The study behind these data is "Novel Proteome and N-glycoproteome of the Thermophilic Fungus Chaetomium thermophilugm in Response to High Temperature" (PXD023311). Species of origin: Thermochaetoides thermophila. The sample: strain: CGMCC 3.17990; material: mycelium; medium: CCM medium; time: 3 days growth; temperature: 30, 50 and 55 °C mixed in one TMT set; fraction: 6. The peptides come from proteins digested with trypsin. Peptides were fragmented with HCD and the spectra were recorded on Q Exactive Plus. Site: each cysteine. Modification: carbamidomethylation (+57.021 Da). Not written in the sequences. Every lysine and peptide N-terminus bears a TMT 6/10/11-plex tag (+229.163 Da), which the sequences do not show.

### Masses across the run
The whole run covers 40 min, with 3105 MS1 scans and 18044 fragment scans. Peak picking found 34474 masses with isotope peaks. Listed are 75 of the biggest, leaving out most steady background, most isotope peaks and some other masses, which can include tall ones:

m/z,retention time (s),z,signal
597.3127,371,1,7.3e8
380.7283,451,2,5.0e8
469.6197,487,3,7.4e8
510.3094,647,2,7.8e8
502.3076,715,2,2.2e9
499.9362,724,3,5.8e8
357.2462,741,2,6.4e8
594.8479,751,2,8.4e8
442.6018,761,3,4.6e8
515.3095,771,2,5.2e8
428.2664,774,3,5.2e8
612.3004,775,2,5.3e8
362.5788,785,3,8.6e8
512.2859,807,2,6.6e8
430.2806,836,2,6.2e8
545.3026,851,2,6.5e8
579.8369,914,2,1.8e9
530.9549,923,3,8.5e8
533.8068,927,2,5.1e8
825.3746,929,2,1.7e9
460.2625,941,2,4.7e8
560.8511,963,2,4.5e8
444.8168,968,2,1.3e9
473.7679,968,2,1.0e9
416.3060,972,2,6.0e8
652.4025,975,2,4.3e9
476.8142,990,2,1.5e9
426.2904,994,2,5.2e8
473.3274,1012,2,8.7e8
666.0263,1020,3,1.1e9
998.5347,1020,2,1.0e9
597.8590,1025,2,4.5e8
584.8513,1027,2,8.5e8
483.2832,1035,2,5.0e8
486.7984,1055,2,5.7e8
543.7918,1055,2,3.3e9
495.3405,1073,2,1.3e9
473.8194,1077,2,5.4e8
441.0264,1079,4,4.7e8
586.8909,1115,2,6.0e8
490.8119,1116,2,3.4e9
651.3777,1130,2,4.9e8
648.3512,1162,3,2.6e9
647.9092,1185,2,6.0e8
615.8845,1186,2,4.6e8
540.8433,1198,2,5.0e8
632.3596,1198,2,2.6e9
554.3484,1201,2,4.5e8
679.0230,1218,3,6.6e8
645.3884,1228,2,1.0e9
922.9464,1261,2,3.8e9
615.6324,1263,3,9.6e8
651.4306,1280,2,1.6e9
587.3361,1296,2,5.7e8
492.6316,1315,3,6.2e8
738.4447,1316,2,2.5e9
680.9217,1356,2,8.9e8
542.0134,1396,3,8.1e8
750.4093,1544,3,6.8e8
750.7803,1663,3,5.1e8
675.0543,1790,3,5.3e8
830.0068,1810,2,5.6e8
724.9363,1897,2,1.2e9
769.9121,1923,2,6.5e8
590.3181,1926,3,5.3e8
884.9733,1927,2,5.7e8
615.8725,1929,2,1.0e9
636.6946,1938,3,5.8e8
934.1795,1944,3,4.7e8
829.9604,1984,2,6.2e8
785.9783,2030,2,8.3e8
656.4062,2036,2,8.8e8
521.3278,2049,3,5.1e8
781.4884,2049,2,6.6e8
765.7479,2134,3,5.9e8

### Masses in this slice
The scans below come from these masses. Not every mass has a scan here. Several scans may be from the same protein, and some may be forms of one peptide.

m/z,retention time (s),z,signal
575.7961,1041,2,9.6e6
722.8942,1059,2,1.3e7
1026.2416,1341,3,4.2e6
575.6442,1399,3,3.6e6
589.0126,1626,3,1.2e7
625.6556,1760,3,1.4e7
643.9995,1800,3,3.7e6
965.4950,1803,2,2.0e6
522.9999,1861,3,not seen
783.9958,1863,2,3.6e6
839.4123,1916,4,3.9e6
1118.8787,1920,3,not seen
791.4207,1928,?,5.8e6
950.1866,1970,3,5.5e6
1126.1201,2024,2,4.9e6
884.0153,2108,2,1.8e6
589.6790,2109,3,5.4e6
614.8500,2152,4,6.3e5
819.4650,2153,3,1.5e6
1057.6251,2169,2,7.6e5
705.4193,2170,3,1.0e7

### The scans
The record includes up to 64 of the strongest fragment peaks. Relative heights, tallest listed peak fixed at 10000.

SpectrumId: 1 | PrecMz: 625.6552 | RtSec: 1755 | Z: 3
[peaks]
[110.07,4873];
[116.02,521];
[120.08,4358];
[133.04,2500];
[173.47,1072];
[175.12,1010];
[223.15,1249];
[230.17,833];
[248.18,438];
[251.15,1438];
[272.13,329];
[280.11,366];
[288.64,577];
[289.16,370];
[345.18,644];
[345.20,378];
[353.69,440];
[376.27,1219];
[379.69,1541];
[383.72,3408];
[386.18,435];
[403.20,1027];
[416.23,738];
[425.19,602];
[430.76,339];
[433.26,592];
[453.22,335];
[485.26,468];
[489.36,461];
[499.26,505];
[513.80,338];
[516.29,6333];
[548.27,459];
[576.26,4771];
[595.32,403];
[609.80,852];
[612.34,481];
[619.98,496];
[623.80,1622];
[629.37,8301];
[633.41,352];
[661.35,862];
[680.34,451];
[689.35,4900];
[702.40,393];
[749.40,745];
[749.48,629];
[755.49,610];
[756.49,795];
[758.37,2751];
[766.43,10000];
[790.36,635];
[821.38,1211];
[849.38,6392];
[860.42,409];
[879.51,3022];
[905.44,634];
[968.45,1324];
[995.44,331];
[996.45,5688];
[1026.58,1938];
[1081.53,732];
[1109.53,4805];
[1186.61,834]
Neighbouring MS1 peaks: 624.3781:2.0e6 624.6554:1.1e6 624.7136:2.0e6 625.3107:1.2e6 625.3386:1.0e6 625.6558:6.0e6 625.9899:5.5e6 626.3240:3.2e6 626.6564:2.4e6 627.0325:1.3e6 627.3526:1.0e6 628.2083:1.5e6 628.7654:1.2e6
Fragment annotation:
| m/z | ion |
|---|---|
| 175.12 | y1 +R |
| 289.16 | y2 +N |
| 403.20 | y3 +N |
| 516.29 | y4 +L |
| 629.37 | y5 +I |
| 766.43 | y6 +H |
| 383.72 | y6^2+ |
| 879.51 | y7 +L |
| 1026.58 | y8 +F |
| 513.80 | y8^2+ |
| 1186.61 | y9 +C |
| 345.20 | b1 +D |
| 416.23 | b2 +A |
| 576.26 | b3 +C |
| 689.35 | b4 +L |
| 849.38 | b5 +C |
| 996.45 | b6 +F |
| 1109.53 | b7 +L |
| 623.80 | b8^2+ +H |
| 680.34 | b9^2+ +I |
| 272.13 | y2-NH3 |
| 386.18 | y3-NH3 |
| 499.26 | y4-NH3 |
| 612.34 | y5-NH3 |
| 749.40 | y6-NH3 |
| 548.27 | a3 |
| 661.35 | a4 |
| 821.38 | a5 |
| 968.45 | a6 |
| 1081.53 | a7 |
| 619.98 | parent-NH3^3+ |
| 223.15 | LH-CO internal |
| 251.15 | LH internal |
| 110.07 | imm. H |
| 120.08 | imm. F |
| 133.04 | imm. C(cam) |
| 230.17 | intact tag |
Suggested sequence: DACLCFLHILNNR 0.99
From: Endocytosis protein 3 (CTHT_0038390, G0S8K3, Chaetomium thermophilum)

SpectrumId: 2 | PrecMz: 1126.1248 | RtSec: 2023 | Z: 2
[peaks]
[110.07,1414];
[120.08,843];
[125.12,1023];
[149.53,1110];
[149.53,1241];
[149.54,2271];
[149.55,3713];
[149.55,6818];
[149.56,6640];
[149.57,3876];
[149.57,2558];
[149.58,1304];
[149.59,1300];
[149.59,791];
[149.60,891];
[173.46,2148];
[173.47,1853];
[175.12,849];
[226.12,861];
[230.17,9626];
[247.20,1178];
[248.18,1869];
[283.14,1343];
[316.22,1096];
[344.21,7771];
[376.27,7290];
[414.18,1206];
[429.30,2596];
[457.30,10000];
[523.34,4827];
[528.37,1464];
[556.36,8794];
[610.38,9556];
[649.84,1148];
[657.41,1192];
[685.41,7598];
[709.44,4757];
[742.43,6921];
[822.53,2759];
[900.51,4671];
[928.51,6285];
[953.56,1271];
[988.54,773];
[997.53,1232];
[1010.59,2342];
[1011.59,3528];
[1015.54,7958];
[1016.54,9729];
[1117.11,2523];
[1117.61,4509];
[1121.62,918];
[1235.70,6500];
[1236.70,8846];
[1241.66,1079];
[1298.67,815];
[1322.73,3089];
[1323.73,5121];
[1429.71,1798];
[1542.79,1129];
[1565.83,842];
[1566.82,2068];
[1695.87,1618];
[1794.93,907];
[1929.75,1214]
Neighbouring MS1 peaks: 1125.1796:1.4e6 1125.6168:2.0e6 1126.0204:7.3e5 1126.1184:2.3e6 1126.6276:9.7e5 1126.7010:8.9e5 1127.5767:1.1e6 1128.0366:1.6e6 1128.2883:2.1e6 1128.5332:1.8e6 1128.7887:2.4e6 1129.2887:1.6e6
Fragment annotation:
| m/z | ion |
|---|---|
| 376.27 | y1 +K |
| 523.34 | y2 +F |
| 610.38 | y3 +S |
| 709.44 | y4 +V |
| 822.53 | y5 +I |
| 953.56 | y6 +M |
| 1010.59 | y7 +G |
| 1235.70 | y9 +PQ |
| 1322.73 | y10 +S |
| 1565.83 | y12 +GW |
| 344.21 | b1 +N |
| 457.30 | b2 +L |
| 556.36 | b3 +V |
| 685.41 | b4 +E |
| 742.43 | b5 +G |
| 928.51 | b6 +W |
| 1015.54 | b7 +S |
| 1121.62 | y8-NH3 |
| 997.53 | b7-H2O |
| 316.22 | a1 |
| 429.30 | a2 |
| 528.37 | a3 |
| 657.41 | a4 |
| 900.51 | a6 |
| 1117.11 | parent-NH3^2+ |
| 226.12 | PQ internal |
| 283.14 | PQG internal |
| 414.18 | PQGM internal |
| 120.08 | imm. F |
| 230.17 | intact tag |
| 1011.59 | y7 isotope |
| 1016.54 | b7 isotope |
| 1117.61 | parent-NH3^2+ isotope |
| 1236.70 | y9 isotope |
| 1323.73 | y10 isotope |
| 1566.82 | y12 isotope |
Suggested sequence: NLVEGWSPQGMIVSFK as its M+1 isotope 0.95
From: Phosphopantothenate-cysteine ligase-like protein (CTHT_0012610, G0S176, Chaetomium thermophilum)

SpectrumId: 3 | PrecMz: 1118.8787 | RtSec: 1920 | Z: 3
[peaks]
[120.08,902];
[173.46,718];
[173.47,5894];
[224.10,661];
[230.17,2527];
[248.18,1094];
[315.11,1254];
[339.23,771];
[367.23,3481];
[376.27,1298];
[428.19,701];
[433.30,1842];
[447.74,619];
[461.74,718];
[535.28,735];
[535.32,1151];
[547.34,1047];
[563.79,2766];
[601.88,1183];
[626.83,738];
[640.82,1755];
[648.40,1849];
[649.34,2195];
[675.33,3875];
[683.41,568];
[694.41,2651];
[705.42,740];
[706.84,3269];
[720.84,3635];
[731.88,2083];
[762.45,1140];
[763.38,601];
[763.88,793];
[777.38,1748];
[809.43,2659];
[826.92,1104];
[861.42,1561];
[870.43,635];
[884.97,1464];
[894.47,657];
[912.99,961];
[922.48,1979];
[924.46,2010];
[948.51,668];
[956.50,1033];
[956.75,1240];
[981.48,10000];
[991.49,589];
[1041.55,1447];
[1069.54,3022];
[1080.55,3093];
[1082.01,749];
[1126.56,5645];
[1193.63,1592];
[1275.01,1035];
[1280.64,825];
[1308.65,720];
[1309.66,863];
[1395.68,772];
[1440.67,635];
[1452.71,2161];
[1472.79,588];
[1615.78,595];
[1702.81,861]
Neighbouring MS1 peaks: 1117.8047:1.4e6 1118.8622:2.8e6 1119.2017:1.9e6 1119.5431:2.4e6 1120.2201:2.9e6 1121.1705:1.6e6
Fragment annotation:
| m/z | ion |
|---|---|
| 376.27 | y1 +K |
| 433.30 | y2 +G |
| 547.34 | y3 +N |
| 694.41 | y4 +F |
| 809.43 | y5 +D |
| 924.46 | y6 +D |
| 981.48 | y7 +G |
| 1080.55 | y8 +V |
| 1193.63 | y9 +L |
| 1308.65 | y10 +D |
| 1395.68 | y11 +S |
| 1452.71 | y12 +G |
| 1615.78 | y13 +Y |
| 1702.81 | y14 +S |
| 367.23 | b1 +H |
| 535.32 | b3 +PA |
| 648.40 | b4 +L |
| 705.42 | b5 +G |
| 762.45 | b6 +G |
| 922.48 | b7 +C |
| 461.74 | b7^2+ |
| 1069.54 | b8 +F |
| 535.28 | b8^2+ |
| 1126.56 | b9 +G |
| 563.79 | b9^2+ |
| 1280.64 | b11 +PG |
| 640.82 | b11^2+ |
| 1440.67 | b12 +C |
| 720.84 | b12^2+ |
| 777.38 | b13^2+ +L |
| 826.92 | b14^2+ +V |
| 870.43 | b15^2+ +S |
| 861.42 | b15-H2O^2+ |
| 339.23 | a1 |
| 1041.55 | a8 |
| 315.11 | PGC internal |
| 428.19 | PGCL internal |
| 120.08 | imm. F |
| 230.17 | intact tag |
| 1309.66 | y10 isotope |
Suggested sequence: HPALGGCFGPGCLVSYGSDLVGDDFNGK 0.99
From: Serine-type endopeptidase-like protein (CTHT_0039850, G0S8P3, Chaetomium thermophilum)

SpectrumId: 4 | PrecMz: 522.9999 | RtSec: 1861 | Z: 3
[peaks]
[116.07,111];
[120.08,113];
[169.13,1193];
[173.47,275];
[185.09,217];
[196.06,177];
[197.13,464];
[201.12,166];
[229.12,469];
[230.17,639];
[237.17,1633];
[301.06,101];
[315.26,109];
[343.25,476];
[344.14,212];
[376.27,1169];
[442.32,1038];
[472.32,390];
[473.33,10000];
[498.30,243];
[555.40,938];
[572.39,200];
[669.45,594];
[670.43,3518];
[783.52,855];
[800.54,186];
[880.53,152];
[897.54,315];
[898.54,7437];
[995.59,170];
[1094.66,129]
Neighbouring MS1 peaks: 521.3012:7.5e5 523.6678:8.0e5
Fragment annotation:
| m/z | ion |
|---|---|
| 376.27 | y1 +K |
| 473.33 | y2 +P |
| 237.17 | y2^2+ |
| 572.39 | y3 +V |
| 669.45 | y4 +P |
| 343.25 | b1 +L |
| 442.32 | b2 +V |
| 555.40 | b3 +I |
| 670.43 | b4 +D |
| 783.52 | b5 +L |
| 898.54 | b6 +D |
| 995.59 | b7 +P |
| 1094.66 | b8 +V |
| 880.53 | b6-H2O |
| 315.26 | a1 |
| 169.13 | PV-CO internal |
| 197.13 | PV internal |
| 201.12 | ID-CO internal |
| 229.12 | ID internal |
| 344.14 | DLD internal |
| 230.17 | intact tag |
Suggested sequence: LVIDLDPVPK 0.99
From: Phosphopantothenate-cysteine ligase-like protein (CTHT_0012610, G0S176, Chaetomium thermophilum)

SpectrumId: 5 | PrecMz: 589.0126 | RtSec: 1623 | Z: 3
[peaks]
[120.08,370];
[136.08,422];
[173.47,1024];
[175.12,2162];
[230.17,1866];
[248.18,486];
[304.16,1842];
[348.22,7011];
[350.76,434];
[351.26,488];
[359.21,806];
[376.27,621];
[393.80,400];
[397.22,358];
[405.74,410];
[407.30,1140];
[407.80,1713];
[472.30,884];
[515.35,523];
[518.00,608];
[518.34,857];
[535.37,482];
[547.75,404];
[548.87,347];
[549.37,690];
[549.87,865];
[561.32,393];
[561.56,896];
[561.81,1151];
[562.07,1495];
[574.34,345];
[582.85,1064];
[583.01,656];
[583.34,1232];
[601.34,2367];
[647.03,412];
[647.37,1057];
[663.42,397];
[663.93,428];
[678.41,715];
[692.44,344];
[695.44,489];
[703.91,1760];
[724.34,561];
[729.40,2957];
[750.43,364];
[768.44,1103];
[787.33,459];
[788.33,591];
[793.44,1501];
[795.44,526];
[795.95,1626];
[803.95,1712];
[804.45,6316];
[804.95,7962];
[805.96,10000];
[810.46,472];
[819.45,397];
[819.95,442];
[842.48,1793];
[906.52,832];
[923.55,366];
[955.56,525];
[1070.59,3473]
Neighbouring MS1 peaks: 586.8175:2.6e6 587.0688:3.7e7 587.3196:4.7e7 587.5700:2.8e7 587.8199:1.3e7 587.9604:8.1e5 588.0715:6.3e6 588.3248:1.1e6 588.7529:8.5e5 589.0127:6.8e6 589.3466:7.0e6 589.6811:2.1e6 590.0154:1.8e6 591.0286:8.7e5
Fragment annotation:
| m/z | ion |
|---|---|
| 175.12 | y1 +R |
| 695.44 | y3 +YK |
| 348.22 | y3^2+ |
| 810.46 | y4 +D |
| 405.74 | y4^2+ |
| 923.55 | y5 +L |
| 582.85 | y7^2+ +QL |
| 647.37 | y8^2+ +E |
| 703.91 | y9^2+ +L |
| 359.21 | b1 +E |
| 472.30 | b2 +L |
| 601.34 | b3 +E |
| 729.40 | b4 +Q |
| 842.48 | b5 +L |
| 955.56 | b6 +L |
| 1070.59 | b7 +D |
| 795.95 | b9^2+ +YK |
| 515.35 | y2-NH3 |
| 678.41 | y3-NH3 |
| 793.44 | y4-NH3 |
| 397.22 | y4-NH3^2+ |
| 906.52 | y5-NH3 |
| 574.34 | y7-NH3^2+ |
| 583.01 | parent-H2O^3+ |
| 136.08 | imm. Y |
| 230.17 | intact tag |
| 583.34 | parent-H2O^3+ isotope |
Suggested sequence: ELEQLLDYKR 0.99
From: Endocytosis protein 3 (CTHT_0038390, G0S8K3, Chaetomium thermophilum)

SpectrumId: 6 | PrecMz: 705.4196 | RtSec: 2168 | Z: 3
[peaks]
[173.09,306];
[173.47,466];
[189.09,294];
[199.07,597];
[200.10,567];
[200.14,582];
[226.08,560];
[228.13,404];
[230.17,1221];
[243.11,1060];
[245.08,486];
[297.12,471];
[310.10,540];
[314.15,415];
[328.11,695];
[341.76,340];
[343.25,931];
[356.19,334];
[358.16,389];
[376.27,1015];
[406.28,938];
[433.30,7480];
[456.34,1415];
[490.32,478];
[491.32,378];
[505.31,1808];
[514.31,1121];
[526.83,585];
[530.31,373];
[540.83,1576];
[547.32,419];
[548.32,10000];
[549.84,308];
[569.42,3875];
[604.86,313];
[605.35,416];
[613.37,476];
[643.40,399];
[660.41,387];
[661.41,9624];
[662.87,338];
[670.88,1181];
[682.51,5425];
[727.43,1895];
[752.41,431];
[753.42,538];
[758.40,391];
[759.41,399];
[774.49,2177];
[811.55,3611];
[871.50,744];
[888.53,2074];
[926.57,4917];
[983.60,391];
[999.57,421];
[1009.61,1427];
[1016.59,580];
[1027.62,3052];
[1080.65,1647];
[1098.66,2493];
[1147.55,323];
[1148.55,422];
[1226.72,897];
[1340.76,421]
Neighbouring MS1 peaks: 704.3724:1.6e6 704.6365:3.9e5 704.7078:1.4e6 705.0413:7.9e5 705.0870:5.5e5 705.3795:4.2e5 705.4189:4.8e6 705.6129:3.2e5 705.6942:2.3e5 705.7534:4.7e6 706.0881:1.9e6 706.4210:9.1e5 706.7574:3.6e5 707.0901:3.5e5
Fragment annotation:
| m/z | ion |
|---|---|
| 376.27 | y1 +K |
| 433.30 | y2 +G |
| 548.32 | y3 +D |
| 661.41 | y4 +L |
| 774.49 | y5 +L |
| 888.53 | y6 +N |
| 1016.59 | y7 +Q |
| 343.25 | b1 +I |
| 456.34 | b2 +I |
| 569.42 | b3 +L |
| 682.51 | b4 +L |
| 811.55 | b5 +E |
| 926.57 | b6 +D |
| 1027.62 | b7 +T |
| 1098.66 | b8 +A |
| 1226.72 | b9 +Q |
| 1340.76 | b10 +N |
| 530.31 | y3-H2O |
| 643.40 | y4-H2O |
| 871.50 | y6-NH3 |
| 999.57 | y7-NH3 |
| 1009.61 | b7-H2O |
| 1080.65 | b8-H2O |
| 173.09 | TA internal |
| 200.10 | AQ internal |
| 200.14 | NL-CO internal |
| 228.13 | NL internal |
| 243.11 | QN internal |
| 245.08 | ED internal |
| 314.15 | AQN internal |
| 356.19 | QNL internal |
| 358.16 | LED internal |
| 230.17 | intact tag |
Suggested sequence: IILLEDTAQNLLDGK 0.99
From: RBR-type E3 ubiquitin transferase (CTHT_0017500, G0S2K0, Chaetomium thermophilum)

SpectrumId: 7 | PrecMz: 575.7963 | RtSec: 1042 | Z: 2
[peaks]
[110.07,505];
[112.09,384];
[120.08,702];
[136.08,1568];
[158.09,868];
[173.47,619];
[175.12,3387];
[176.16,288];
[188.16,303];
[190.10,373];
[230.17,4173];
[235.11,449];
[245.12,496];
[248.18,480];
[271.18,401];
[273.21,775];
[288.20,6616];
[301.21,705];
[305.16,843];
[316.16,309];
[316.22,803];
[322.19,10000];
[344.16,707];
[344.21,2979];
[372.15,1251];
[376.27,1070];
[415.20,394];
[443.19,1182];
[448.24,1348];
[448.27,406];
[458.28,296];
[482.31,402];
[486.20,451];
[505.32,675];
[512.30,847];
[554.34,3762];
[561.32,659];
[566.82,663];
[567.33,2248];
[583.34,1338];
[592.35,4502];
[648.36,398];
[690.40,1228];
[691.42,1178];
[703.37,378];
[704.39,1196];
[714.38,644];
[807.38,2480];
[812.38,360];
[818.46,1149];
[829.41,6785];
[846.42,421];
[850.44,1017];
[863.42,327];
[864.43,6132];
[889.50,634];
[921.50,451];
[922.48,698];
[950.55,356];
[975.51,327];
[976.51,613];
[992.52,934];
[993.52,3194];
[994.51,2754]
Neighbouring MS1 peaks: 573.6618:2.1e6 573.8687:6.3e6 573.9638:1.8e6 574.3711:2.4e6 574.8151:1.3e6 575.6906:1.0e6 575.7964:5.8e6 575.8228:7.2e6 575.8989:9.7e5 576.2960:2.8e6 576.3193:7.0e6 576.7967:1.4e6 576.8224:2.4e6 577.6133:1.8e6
Fragment annotation:
| m/z | ion |
|---|---|
| 175.12 | y1 +R |
| 322.19 | y2 +F |
| 807.38 | y7 |
| 344.21 | b1 +N |
| 512.30 | b3 +PA |
| 583.34 | b4 +A |
| 714.38 | b5 +M |
| 829.41 | b6 +D |
| 158.09 | y1-NH3 |
| 305.16 | y2-NH3 |
| 812.38 | b6-NH3 |
| 316.22 | a1 |
| 486.20 | PAAMD internal |
| 112.09 | imm. R-NH3 |
| 120.08 | imm. F |
| 230.17 | intact tag |
Suggested sequence: NPAAMDFR 0.99
From: Endoplasmic oxidoreductin-1 (CTHT_0058530, G0SCV7, Chaetomium thermophilum)
Likely also present: AFEIQASR, 2+, precursor 575.82. Ions: b2 448.27, b4 690.40, y6 703.37, b5 818.46, y7 850.44, b6 889.50

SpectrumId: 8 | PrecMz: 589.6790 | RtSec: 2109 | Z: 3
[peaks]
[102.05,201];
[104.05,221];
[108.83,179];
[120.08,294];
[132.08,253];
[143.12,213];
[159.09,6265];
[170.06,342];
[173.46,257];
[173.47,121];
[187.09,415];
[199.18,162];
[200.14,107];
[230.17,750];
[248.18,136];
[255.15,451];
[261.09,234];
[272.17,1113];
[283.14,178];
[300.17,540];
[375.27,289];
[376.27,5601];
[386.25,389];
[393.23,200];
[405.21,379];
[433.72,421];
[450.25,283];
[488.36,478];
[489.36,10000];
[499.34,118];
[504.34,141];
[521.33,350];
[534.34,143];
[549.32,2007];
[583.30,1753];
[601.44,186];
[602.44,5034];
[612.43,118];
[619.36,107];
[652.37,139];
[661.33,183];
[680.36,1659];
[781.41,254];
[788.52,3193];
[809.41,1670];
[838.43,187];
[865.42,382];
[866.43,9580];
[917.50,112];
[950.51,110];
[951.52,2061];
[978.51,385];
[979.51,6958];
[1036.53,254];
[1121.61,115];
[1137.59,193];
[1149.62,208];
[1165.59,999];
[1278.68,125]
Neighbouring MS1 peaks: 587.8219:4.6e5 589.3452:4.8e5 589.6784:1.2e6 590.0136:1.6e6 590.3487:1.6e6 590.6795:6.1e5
Fragment annotation:
| m/z | ion |
|---|---|
| 376.27 | y1 +K |
| 489.36 | y2 +L |
| 602.44 | y3 +L |
| 788.52 | y4 +W |
| 393.23 | b1 +Y |
| 450.25 | b2 +G |
| 549.32 | b3 +V |
| 680.36 | b4 +M |
| 809.41 | b5 +E |
| 866.43 | b6 +G |
| 979.51 | b7 +I |
| 1165.59 | b8 +W |
| 1278.68 | b9 +L |
| 386.25 | y4-NH3^2+ |
| 521.33 | a3 |
| 652.37 | a4 |
| 781.41 | a5 |
| 838.43 | a6 |
| 951.52 | a7 |
| 1137.59 | a8 |
| 261.09 | ME internal |
| 272.17 | IW-CO internal |
| 300.17 | IW internal |
| 102.05 | imm. E |
| 104.05 | imm. M |
| 159.09 | imm. W |
| 230.17 | intact tag |
Suggested sequence: YGVMEGIWLLK 0.99
From: Dioxygenase-like protein (CTHT_0012010, G0S117, Chaetomium thermophilum)

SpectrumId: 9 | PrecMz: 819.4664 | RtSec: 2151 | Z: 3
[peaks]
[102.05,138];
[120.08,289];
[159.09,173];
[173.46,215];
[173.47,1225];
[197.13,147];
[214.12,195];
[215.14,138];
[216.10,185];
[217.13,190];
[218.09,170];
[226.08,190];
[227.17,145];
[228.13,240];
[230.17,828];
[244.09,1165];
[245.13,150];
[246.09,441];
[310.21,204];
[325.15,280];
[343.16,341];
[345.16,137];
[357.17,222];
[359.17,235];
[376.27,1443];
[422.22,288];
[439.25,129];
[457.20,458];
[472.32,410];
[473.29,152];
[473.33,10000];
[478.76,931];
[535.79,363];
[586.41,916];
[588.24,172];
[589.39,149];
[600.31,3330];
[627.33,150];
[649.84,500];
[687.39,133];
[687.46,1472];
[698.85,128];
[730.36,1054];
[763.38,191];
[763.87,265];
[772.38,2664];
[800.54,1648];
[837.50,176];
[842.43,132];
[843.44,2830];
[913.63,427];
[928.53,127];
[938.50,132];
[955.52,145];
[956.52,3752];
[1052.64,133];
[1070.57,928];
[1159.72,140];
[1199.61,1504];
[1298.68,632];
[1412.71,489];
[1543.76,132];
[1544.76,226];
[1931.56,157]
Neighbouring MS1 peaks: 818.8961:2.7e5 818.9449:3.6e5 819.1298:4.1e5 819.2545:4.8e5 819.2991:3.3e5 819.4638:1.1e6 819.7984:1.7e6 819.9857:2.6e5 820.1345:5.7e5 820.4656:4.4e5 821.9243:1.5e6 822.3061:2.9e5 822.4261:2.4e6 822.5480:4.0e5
Fragment annotation:
| m/z | ion |
|---|---|
| 376.27 | y1 +K |
| 473.33 | y2 +P |
| 586.41 | y3 +I |
| 687.46 | y4 +T |
| 800.54 | y5 +L |
| 913.63 | y6 +I |
| 730.36 | b4 |
| 843.44 | b5 +L |
| 956.52 | b6 +I |
| 1070.57 | b7 +N |
| 1199.61 | b8 +E |
| 1298.68 | b9 +V |
| 1412.71 | b10 +N |
| 1543.76 | b11 +M |
| 938.50 | b6-H2O |
| 928.53 | a6 |
| 197.13 | LT-H2O internal |
| 214.12 | VN internal |
| 215.14 | LT internal |
| 216.10 | NE-CO internal |
| 217.13 | MI-CO internal |
| 218.09 | NM-CO internal |
| 226.08 | NE-H2O internal |
| 227.17 | LI internal |
| 228.13 | IN internal |
| 244.09 | NE internal |
| 245.13 | MI internal |
| 246.09 | NM internal |
| 325.15 | NEV-H2O internal |
| 343.16 | NEV internal |
| 345.16 | VNM internal |
| 357.17 | INE internal |
| 359.17 | NMI internal |
| 457.20 | NEVN internal |
| 102.05 | imm. E |
| 230.17 | intact tag |
| 1544.76 | b11 isotope |
Suggested sequence: QQEDLINEVNMILTIPK 0.99
From: RBR-type E3 ubiquitin transferase (CTHT_0017500, G0S2K0, Chaetomium thermophilum)

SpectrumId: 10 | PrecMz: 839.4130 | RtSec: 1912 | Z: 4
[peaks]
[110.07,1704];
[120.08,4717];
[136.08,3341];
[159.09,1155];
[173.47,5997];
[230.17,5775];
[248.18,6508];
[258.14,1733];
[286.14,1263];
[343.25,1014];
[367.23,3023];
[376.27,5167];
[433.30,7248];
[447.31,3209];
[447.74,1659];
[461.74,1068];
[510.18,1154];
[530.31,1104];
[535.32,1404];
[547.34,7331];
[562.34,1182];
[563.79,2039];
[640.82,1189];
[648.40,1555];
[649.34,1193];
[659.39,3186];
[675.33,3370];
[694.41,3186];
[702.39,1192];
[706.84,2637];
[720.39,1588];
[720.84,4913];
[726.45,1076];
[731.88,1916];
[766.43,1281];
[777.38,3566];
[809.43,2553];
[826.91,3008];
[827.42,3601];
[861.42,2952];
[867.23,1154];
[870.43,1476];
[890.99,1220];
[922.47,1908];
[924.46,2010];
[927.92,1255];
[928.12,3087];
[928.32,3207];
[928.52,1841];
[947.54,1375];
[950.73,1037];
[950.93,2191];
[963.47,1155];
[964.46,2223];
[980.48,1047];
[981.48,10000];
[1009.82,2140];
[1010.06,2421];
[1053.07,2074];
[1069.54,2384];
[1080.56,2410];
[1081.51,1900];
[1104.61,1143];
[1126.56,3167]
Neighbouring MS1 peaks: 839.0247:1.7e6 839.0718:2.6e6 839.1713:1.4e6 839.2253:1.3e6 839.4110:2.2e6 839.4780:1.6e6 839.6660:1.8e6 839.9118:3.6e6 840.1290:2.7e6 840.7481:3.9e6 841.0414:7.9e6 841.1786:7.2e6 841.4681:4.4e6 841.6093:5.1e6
Same neutral mass as scan 3, in a different charge state and at about the same time. The peaks in common include that scan's y1, y2, y3, y4, y5, y6, y7 and y8.
Fragment annotation:
| m/z | ion |
|---|---|
| 376.27 | y1 +K |
| 433.30 | y2 +G |
| 547.34 | y3 +N |
| 694.41 | y4 +F |
| 809.43 | y5 +D |
| 924.46 | y6 +D |
| 981.48 | y7 +G |
| 1080.56 | y8 +V |
| 367.23 | b1 +H |
| 535.32 | b3 +PA |
| 648.40 | b4 +L |
| 922.47 | b7 +GGC |
| 461.74 | b7^2+ |
| 1069.54 | b8 +F |
| 1126.56 | b9 +G |
| 563.79 | b9^2+ |
| 640.82 | b11^2+ +PG |
| 720.84 | b12^2+ +C |
| 777.38 | b13^2+ +L |
| 826.91 | b14^2+ +V |
| 870.43 | b15^2+ +S |
| 1081.51 | b19^2+ |
| 530.31 | y3-NH3 |
| 963.47 | y7-H2O |
| 964.46 | y7-NH3 |
| 861.42 | b15-H2O^2+ |
| 110.07 | imm. H |
| 120.08 | imm. F |
| 136.08 | imm. Y |
| 230.17 | intact tag |
| 827.42 | b14^2+ isotope |
Suggested sequence: HPALGGCFGPGCLVSYGSDLVGDDFNGK 0.99
From: Serine-type endopeptidase-like protein (CTHT_0039850, G0S8P3, Chaetomium thermophilum)

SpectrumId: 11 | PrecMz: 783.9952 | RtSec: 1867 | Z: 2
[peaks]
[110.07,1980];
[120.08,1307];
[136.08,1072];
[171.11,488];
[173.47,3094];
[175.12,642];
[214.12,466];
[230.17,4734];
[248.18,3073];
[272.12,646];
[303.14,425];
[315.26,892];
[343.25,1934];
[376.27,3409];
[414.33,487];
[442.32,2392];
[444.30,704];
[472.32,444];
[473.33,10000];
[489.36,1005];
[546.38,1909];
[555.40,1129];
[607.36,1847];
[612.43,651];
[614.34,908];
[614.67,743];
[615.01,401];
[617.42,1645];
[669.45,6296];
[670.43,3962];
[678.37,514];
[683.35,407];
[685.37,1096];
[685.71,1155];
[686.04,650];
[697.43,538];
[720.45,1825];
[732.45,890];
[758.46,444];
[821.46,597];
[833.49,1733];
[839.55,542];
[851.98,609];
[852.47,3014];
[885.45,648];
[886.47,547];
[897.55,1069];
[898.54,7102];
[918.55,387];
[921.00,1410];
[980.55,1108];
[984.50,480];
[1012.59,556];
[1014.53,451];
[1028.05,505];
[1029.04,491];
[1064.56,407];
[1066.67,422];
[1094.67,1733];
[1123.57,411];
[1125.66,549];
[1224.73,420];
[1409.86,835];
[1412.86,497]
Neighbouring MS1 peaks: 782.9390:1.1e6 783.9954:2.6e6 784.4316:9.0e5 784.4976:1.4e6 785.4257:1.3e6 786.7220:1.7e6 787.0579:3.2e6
The same neutral mass as scan 4, in a different charge state and at about the same time. Recurring here: that scan's b2, b3, b4, b6, b8, y1, y2 and y4.
Fragment annotation:
| m/z | ion |
|---|---|
| 376.27 | y1 +K |
| 473.33 | y2 +P |
| 669.45 | y4 +PV |
| 897.55 | y6 +LD |
| 1012.59 | y7 +D |
| 1125.66 | y8 +I |
| 1224.73 | y9 +V |
| 343.25 | b1 +L |
| 442.32 | b2 +V |
| 555.40 | b3 +I |
| 670.43 | b4 +D |
| 898.54 | b6 +LD |
| 1094.67 | b8 +PV |
| 315.26 | a1 |
| 414.33 | a2 |
| 230.17 | intact tag |
Suggested sequence: LVIDLDPVPK 0.99
From: Phosphopantothenate-cysteine ligase-like protein (CTHT_0012610, G0S176, Chaetomium thermophilum)

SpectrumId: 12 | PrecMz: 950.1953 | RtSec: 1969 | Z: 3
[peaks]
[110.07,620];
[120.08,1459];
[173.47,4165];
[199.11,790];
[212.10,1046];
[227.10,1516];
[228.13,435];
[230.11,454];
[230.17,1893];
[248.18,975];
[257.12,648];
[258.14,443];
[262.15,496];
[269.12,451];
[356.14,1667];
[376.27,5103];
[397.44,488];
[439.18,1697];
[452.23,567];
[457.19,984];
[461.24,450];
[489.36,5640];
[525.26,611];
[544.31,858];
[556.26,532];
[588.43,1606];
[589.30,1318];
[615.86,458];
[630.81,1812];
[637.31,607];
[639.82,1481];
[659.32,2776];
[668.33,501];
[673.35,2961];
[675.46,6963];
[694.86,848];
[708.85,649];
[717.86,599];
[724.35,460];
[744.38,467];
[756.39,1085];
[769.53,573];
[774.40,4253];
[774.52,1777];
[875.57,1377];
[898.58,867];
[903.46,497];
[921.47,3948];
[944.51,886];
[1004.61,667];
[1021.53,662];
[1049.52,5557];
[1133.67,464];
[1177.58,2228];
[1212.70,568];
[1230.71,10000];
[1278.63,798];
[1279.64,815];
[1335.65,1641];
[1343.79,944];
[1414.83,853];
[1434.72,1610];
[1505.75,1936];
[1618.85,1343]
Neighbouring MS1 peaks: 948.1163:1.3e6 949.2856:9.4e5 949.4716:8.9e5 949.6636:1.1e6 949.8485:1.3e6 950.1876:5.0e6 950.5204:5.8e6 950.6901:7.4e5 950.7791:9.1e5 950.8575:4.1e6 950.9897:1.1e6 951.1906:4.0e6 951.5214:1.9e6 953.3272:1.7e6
Fragment annotation:
| m/z | ion |
|---|---|
| 376.27 | y1 +K |
| 489.36 | y2 +L |
| 588.43 | y3 +V |
| 675.46 | y4 +S |
| 774.52 | y5 +V |
| 875.57 | y6 +T |
| 1004.61 | y7 +E |
| 1133.67 | y8 +E |
| 1230.71 | y9 +P |
| 615.86 | y9^2+ |
| 1343.79 | y10 +L |
| 1414.83 | y11 +A |
| 544.31 | b3 +AGW |
| 673.35 | b4 +E |
| 774.40 | b5 +T |
| 921.47 | b6 +F |
| 1049.52 | b7 +Q |
| 1177.58 | b8 +Q |
| 1278.63 | b9 +T |
| 1335.65 | b10 +G |
| 1434.72 | b11 +V |
| 1505.75 | b12 +A |
| 1618.85 | b13 +L |
| 1212.70 | y9-H2O |
| 756.39 | b5-H2O |
| 903.46 | b6-H2O |
| 1021.53 | a7 |
| 944.51 | parent-NH3^3+ |
| 199.11 | PE-CO internal |
| 212.10 | QT-H2O internal |
| 227.10 | PE internal |
| 228.13 | GVA internal |
| 230.11 | QT internal |
| 257.12 | QQ internal |
| 258.14 | TGV internal |
| 356.14 | PEE internal |
| 457.19 | PEET internal |
| 556.26 | PEETV internal |
| 120.08 | imm. F |
| 230.17 | intact tag |
| 1279.64 | b9 isotope |
Suggested sequence: AGWETFQQTGVALPEETVSVLK 0.90
From: homoisocitrate dehydrogenase (CTHT_0055150, G0SBX6, Chaetomium thermophilum)

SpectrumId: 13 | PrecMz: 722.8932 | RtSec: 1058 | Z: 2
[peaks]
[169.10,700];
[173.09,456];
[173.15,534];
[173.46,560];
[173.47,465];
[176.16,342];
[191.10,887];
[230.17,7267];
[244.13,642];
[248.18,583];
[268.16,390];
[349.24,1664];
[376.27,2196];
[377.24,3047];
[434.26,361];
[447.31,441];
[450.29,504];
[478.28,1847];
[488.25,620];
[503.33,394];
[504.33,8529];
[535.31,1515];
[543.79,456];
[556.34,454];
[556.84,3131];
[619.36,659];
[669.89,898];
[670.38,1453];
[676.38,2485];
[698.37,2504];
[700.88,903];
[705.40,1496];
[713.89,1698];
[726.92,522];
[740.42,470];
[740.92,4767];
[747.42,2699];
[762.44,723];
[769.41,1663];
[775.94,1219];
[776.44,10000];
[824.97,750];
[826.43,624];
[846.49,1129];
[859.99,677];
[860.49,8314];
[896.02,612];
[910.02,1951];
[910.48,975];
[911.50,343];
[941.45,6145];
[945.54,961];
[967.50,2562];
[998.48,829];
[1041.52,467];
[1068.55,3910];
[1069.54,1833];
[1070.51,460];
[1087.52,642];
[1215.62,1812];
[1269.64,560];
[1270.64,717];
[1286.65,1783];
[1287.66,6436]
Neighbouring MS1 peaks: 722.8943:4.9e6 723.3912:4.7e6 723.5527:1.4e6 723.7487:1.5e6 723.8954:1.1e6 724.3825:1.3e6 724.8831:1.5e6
Fragment annotation:
| m/z | ion |
|---|---|
| 376.27 | y1 +K |
| 447.31 | y2 +A |
| 504.33 | y3 +G |
| 619.36 | y4 +D |
| 676.38 | y5 +G |
| 747.42 | y6 +A |
| 910.48 | y7 +Y |
| 967.50 | y8 +G |
| 1068.55 | y9 +T |
| 377.24 | b1 +F |
| 478.28 | b2 +T |
| 535.31 | b3 +G |
| 698.37 | b4 +Y |
| 769.41 | b5 +A |
| 826.43 | b6 +G |
| 941.45 | b7 +D |
| 998.48 | b8 +G |
| 349.24 | a1 |
| 450.29 | a2 |
| 670.38 | a4 |
| 713.89 | parent-H2O^2+ |
| 230.17 | intact tag |
Suggested sequence: FTGYAGDGAK 0.99
From: Endoplasmic oxidoreductin-1 (CTHT_0058530, G0SCV7, Chaetomium thermophilum)

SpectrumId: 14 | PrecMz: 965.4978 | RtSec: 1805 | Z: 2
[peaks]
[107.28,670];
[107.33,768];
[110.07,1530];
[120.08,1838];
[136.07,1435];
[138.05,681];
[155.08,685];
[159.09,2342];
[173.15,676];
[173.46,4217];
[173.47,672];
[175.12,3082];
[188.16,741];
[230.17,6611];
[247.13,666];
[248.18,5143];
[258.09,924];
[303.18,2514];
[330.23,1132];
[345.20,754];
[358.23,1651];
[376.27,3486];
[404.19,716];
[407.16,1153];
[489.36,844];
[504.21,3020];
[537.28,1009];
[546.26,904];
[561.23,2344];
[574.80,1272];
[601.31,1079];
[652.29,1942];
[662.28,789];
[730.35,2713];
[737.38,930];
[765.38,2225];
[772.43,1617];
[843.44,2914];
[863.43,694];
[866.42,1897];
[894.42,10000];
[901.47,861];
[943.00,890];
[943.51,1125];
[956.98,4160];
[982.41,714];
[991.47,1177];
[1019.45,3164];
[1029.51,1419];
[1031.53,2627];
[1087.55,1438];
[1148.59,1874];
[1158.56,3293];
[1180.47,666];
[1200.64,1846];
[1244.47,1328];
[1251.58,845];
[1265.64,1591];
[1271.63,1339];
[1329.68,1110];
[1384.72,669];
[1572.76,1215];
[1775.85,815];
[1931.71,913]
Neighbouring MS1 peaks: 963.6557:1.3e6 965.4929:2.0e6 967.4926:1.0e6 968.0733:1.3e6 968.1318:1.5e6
Fragment annotation:
| m/z | ion |
|---|---|
| 175.12 | y1 +R |
| 303.18 | y2 +Q |
| 546.26 | y4 +NE |
| 772.43 | y6 +II |
| 901.47 | y7 +E |
| 1087.55 | y8 +W |
| 1200.64 | y9 +L |
| 1329.68 | y10 +E |
| 1572.76 | y12 +NE |
| 358.23 | b1 +Q |
| 601.31 | b3 +NE |
| 730.35 | b4 +E |
| 843.44 | b5 +L |
| 1029.51 | b6 +W |
| 1158.56 | b7 +E |
| 1271.63 | b8 +I |
| 1384.72 | b9 +I |
| 330.23 | a1 |
| 956.98 | parent-NH3^2+ |
| 159.09 | imm. W |
| 230.17 | intact tag |
Suggested sequence: QNEELWEIINEQR 0.99
From: Pre-rRNA-processing protein IPI3 (CTHT_0014750, G0S1T5, Chaetomium thermophilum)

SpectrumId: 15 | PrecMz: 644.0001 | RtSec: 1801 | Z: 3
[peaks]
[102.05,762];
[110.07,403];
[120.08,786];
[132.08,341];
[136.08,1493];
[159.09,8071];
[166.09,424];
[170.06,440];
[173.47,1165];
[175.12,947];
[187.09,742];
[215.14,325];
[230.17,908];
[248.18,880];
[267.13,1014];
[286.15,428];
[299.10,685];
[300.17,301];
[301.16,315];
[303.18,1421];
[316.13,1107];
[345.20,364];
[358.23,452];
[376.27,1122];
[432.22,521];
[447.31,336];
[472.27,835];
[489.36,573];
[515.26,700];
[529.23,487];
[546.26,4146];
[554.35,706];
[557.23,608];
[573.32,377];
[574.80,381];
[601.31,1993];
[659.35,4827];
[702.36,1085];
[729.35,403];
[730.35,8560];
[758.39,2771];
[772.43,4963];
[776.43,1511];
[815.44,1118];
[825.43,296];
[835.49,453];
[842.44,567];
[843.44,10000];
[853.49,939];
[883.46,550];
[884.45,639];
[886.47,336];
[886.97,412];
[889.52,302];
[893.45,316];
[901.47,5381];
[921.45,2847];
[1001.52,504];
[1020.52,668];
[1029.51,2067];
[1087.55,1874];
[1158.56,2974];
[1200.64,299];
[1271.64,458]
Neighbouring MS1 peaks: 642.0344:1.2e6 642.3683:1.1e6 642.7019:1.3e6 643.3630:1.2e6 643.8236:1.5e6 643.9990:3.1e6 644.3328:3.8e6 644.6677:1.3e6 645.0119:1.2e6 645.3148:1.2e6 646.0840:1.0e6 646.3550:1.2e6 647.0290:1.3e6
The same neutral mass as scan 14, at another charge and at about the same time. Recurring here: scan 14's b8, y1, y2, y4, y6, y7, y8 and y9.
Fragment annotation:
| m/z | ion |
|---|---|
| 175.12 | y1 +R |
| 303.18 | y2 +Q |
| 432.22 | y3 +E |
| 546.26 | y4 +N |
| 659.35 | y5 +I |
| 772.43 | y6 +I |
| 901.47 | y7 +E |
| 1087.55 | y8 +W |
| 1200.64 | y9 +L |
| 358.23 | b1 +Q |
| 472.27 | b2 +N |
| 601.31 | b3 +E |
| 730.35 | b4 +E |
| 843.44 | b5 +L |
| 1029.51 | b6 +W |
| 1158.56 | b7 +E |
| 1271.64 | b8 +I |
| 286.15 | y2-NH3 |
| 529.23 | y4-NH3 |
| 883.46 | y7-H2O |
| 884.45 | y7-NH3 |
| 825.43 | b5-H2O |
| 573.32 | a3 |
| 702.36 | a4 |
| 815.44 | a5 |
| 1001.52 | a6 |
| 300.17 | LW internal |
| 316.13 | WE internal |
| 102.05 | imm. E |
| 159.09 | imm. W |
| 230.17 | intact tag |
Suggested sequence: QNEELWEIINEQR 0.99
From: Pre-rRNA-processing protein IPI3 (CTHT_0014750, G0S1T5, Chaetomium thermophilum)

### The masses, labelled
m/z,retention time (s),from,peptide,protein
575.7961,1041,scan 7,NPAAMDFR,Endoplasmic oxidoreductin-1 (G0SCV7)
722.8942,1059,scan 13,FTGYAGDGAK,Endoplasmic oxidoreductin-1 (G0SCV7)
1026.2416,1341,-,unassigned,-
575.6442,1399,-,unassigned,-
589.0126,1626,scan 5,ELEQLLDYKR,Endocytosis protein 3 (G0S8K3)
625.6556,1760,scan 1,DACLCFLHILNNR,Endocytosis protein 3 (G0S8K3)
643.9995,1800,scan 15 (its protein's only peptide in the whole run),QNEELWEIINEQR,Pre-rRNA-processing protein IPI3 (G0S1T5) (rests on one peptide)
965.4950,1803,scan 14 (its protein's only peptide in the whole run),QNEELWEIINEQR,Pre-rRNA-processing protein IPI3 (G0S1T5) (rests on one peptide)
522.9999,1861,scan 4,LVIDLDPVPK,Phosphopantothenate-cysteine ligase-like protein (G0S176)
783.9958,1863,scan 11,LVIDLDPVPK,Phosphopantothenate-cysteine ligase-like protein (G0S176)
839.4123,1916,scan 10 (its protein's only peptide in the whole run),HPALGGCFGPGCLVSYGSDLVGDDFNGK,Serine-type endopeptidase-like protein (G0S8P3) (rests on one peptide)
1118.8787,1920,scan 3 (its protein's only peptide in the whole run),HPALGGCFGPGCLVSYGSDLVGDDFNGK,Serine-type endopeptidase-like protein (G0S8P3) (rests on one peptide)
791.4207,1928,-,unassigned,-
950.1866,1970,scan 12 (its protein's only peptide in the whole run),AGWETFQQTGVALPEETVSVLK,homoisocitrate dehydrogenase (G0SBX6) (rests on one peptide)
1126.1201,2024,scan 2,NLVEGWSPQGMIVSFK as its M+1 isotope,Phosphopantothenate-cysteine ligase-like protein (G0S176)
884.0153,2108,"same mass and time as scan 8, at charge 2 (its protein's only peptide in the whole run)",YGVMEGIWLLK,Dioxygenase-like protein (G0S117) (rests on one peptide)
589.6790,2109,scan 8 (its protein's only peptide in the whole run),YGVMEGIWLLK,Dioxygenase-like protein (G0S117) (rests on one peptide)
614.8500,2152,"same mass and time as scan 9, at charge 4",QQEDLINEVNMILTIPK,RBR-type E3 ubiquitin transferase (G0S2K0)
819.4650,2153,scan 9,QQEDLINEVNMILTIPK,RBR-type E3 ubiquitin transferase (G0S2K0)
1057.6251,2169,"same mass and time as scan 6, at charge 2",IILLEDTAQNLLDGK,RBR-type E3 ubiquitin transferase (G0S2K0)
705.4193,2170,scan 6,IILLEDTAQNLLDGK,RBR-type E3 ubiquitin transferase (G0S2K0)

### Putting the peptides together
- Scans 1 and 5: 2 peptides of Endocytosis protein 3 (CTHT_0038390, G0S8K3, Chaetomium thermophilum). These scans cover residues 194-206 and 330-339 of its 400 residues.
- Scans 2, 4 and 11: 2 peptides of Phosphopantothenate-cysteine ligase-like protein (CTHT_0012610, G0S176, Chaetomium thermophilum). These scans cover residues 256-265 and 269-284 of its 394 residues.
- Scans 6 and 9: 2 peptides of RBR-type E3 ubiquitin transferase (CTHT_0017500, G0S2K0, Chaetomium thermophilum). These scans cover residues 176-192 and 599-613 of its 631 residues.
- Scans 7 and 13: 2 peptides of Endoplasmic oxidoreductin-1 (CTHT_0058530, G0SCV7, Chaetomium thermophilum). These scans cover residues 200-209 and 240-247 of its 630 residues.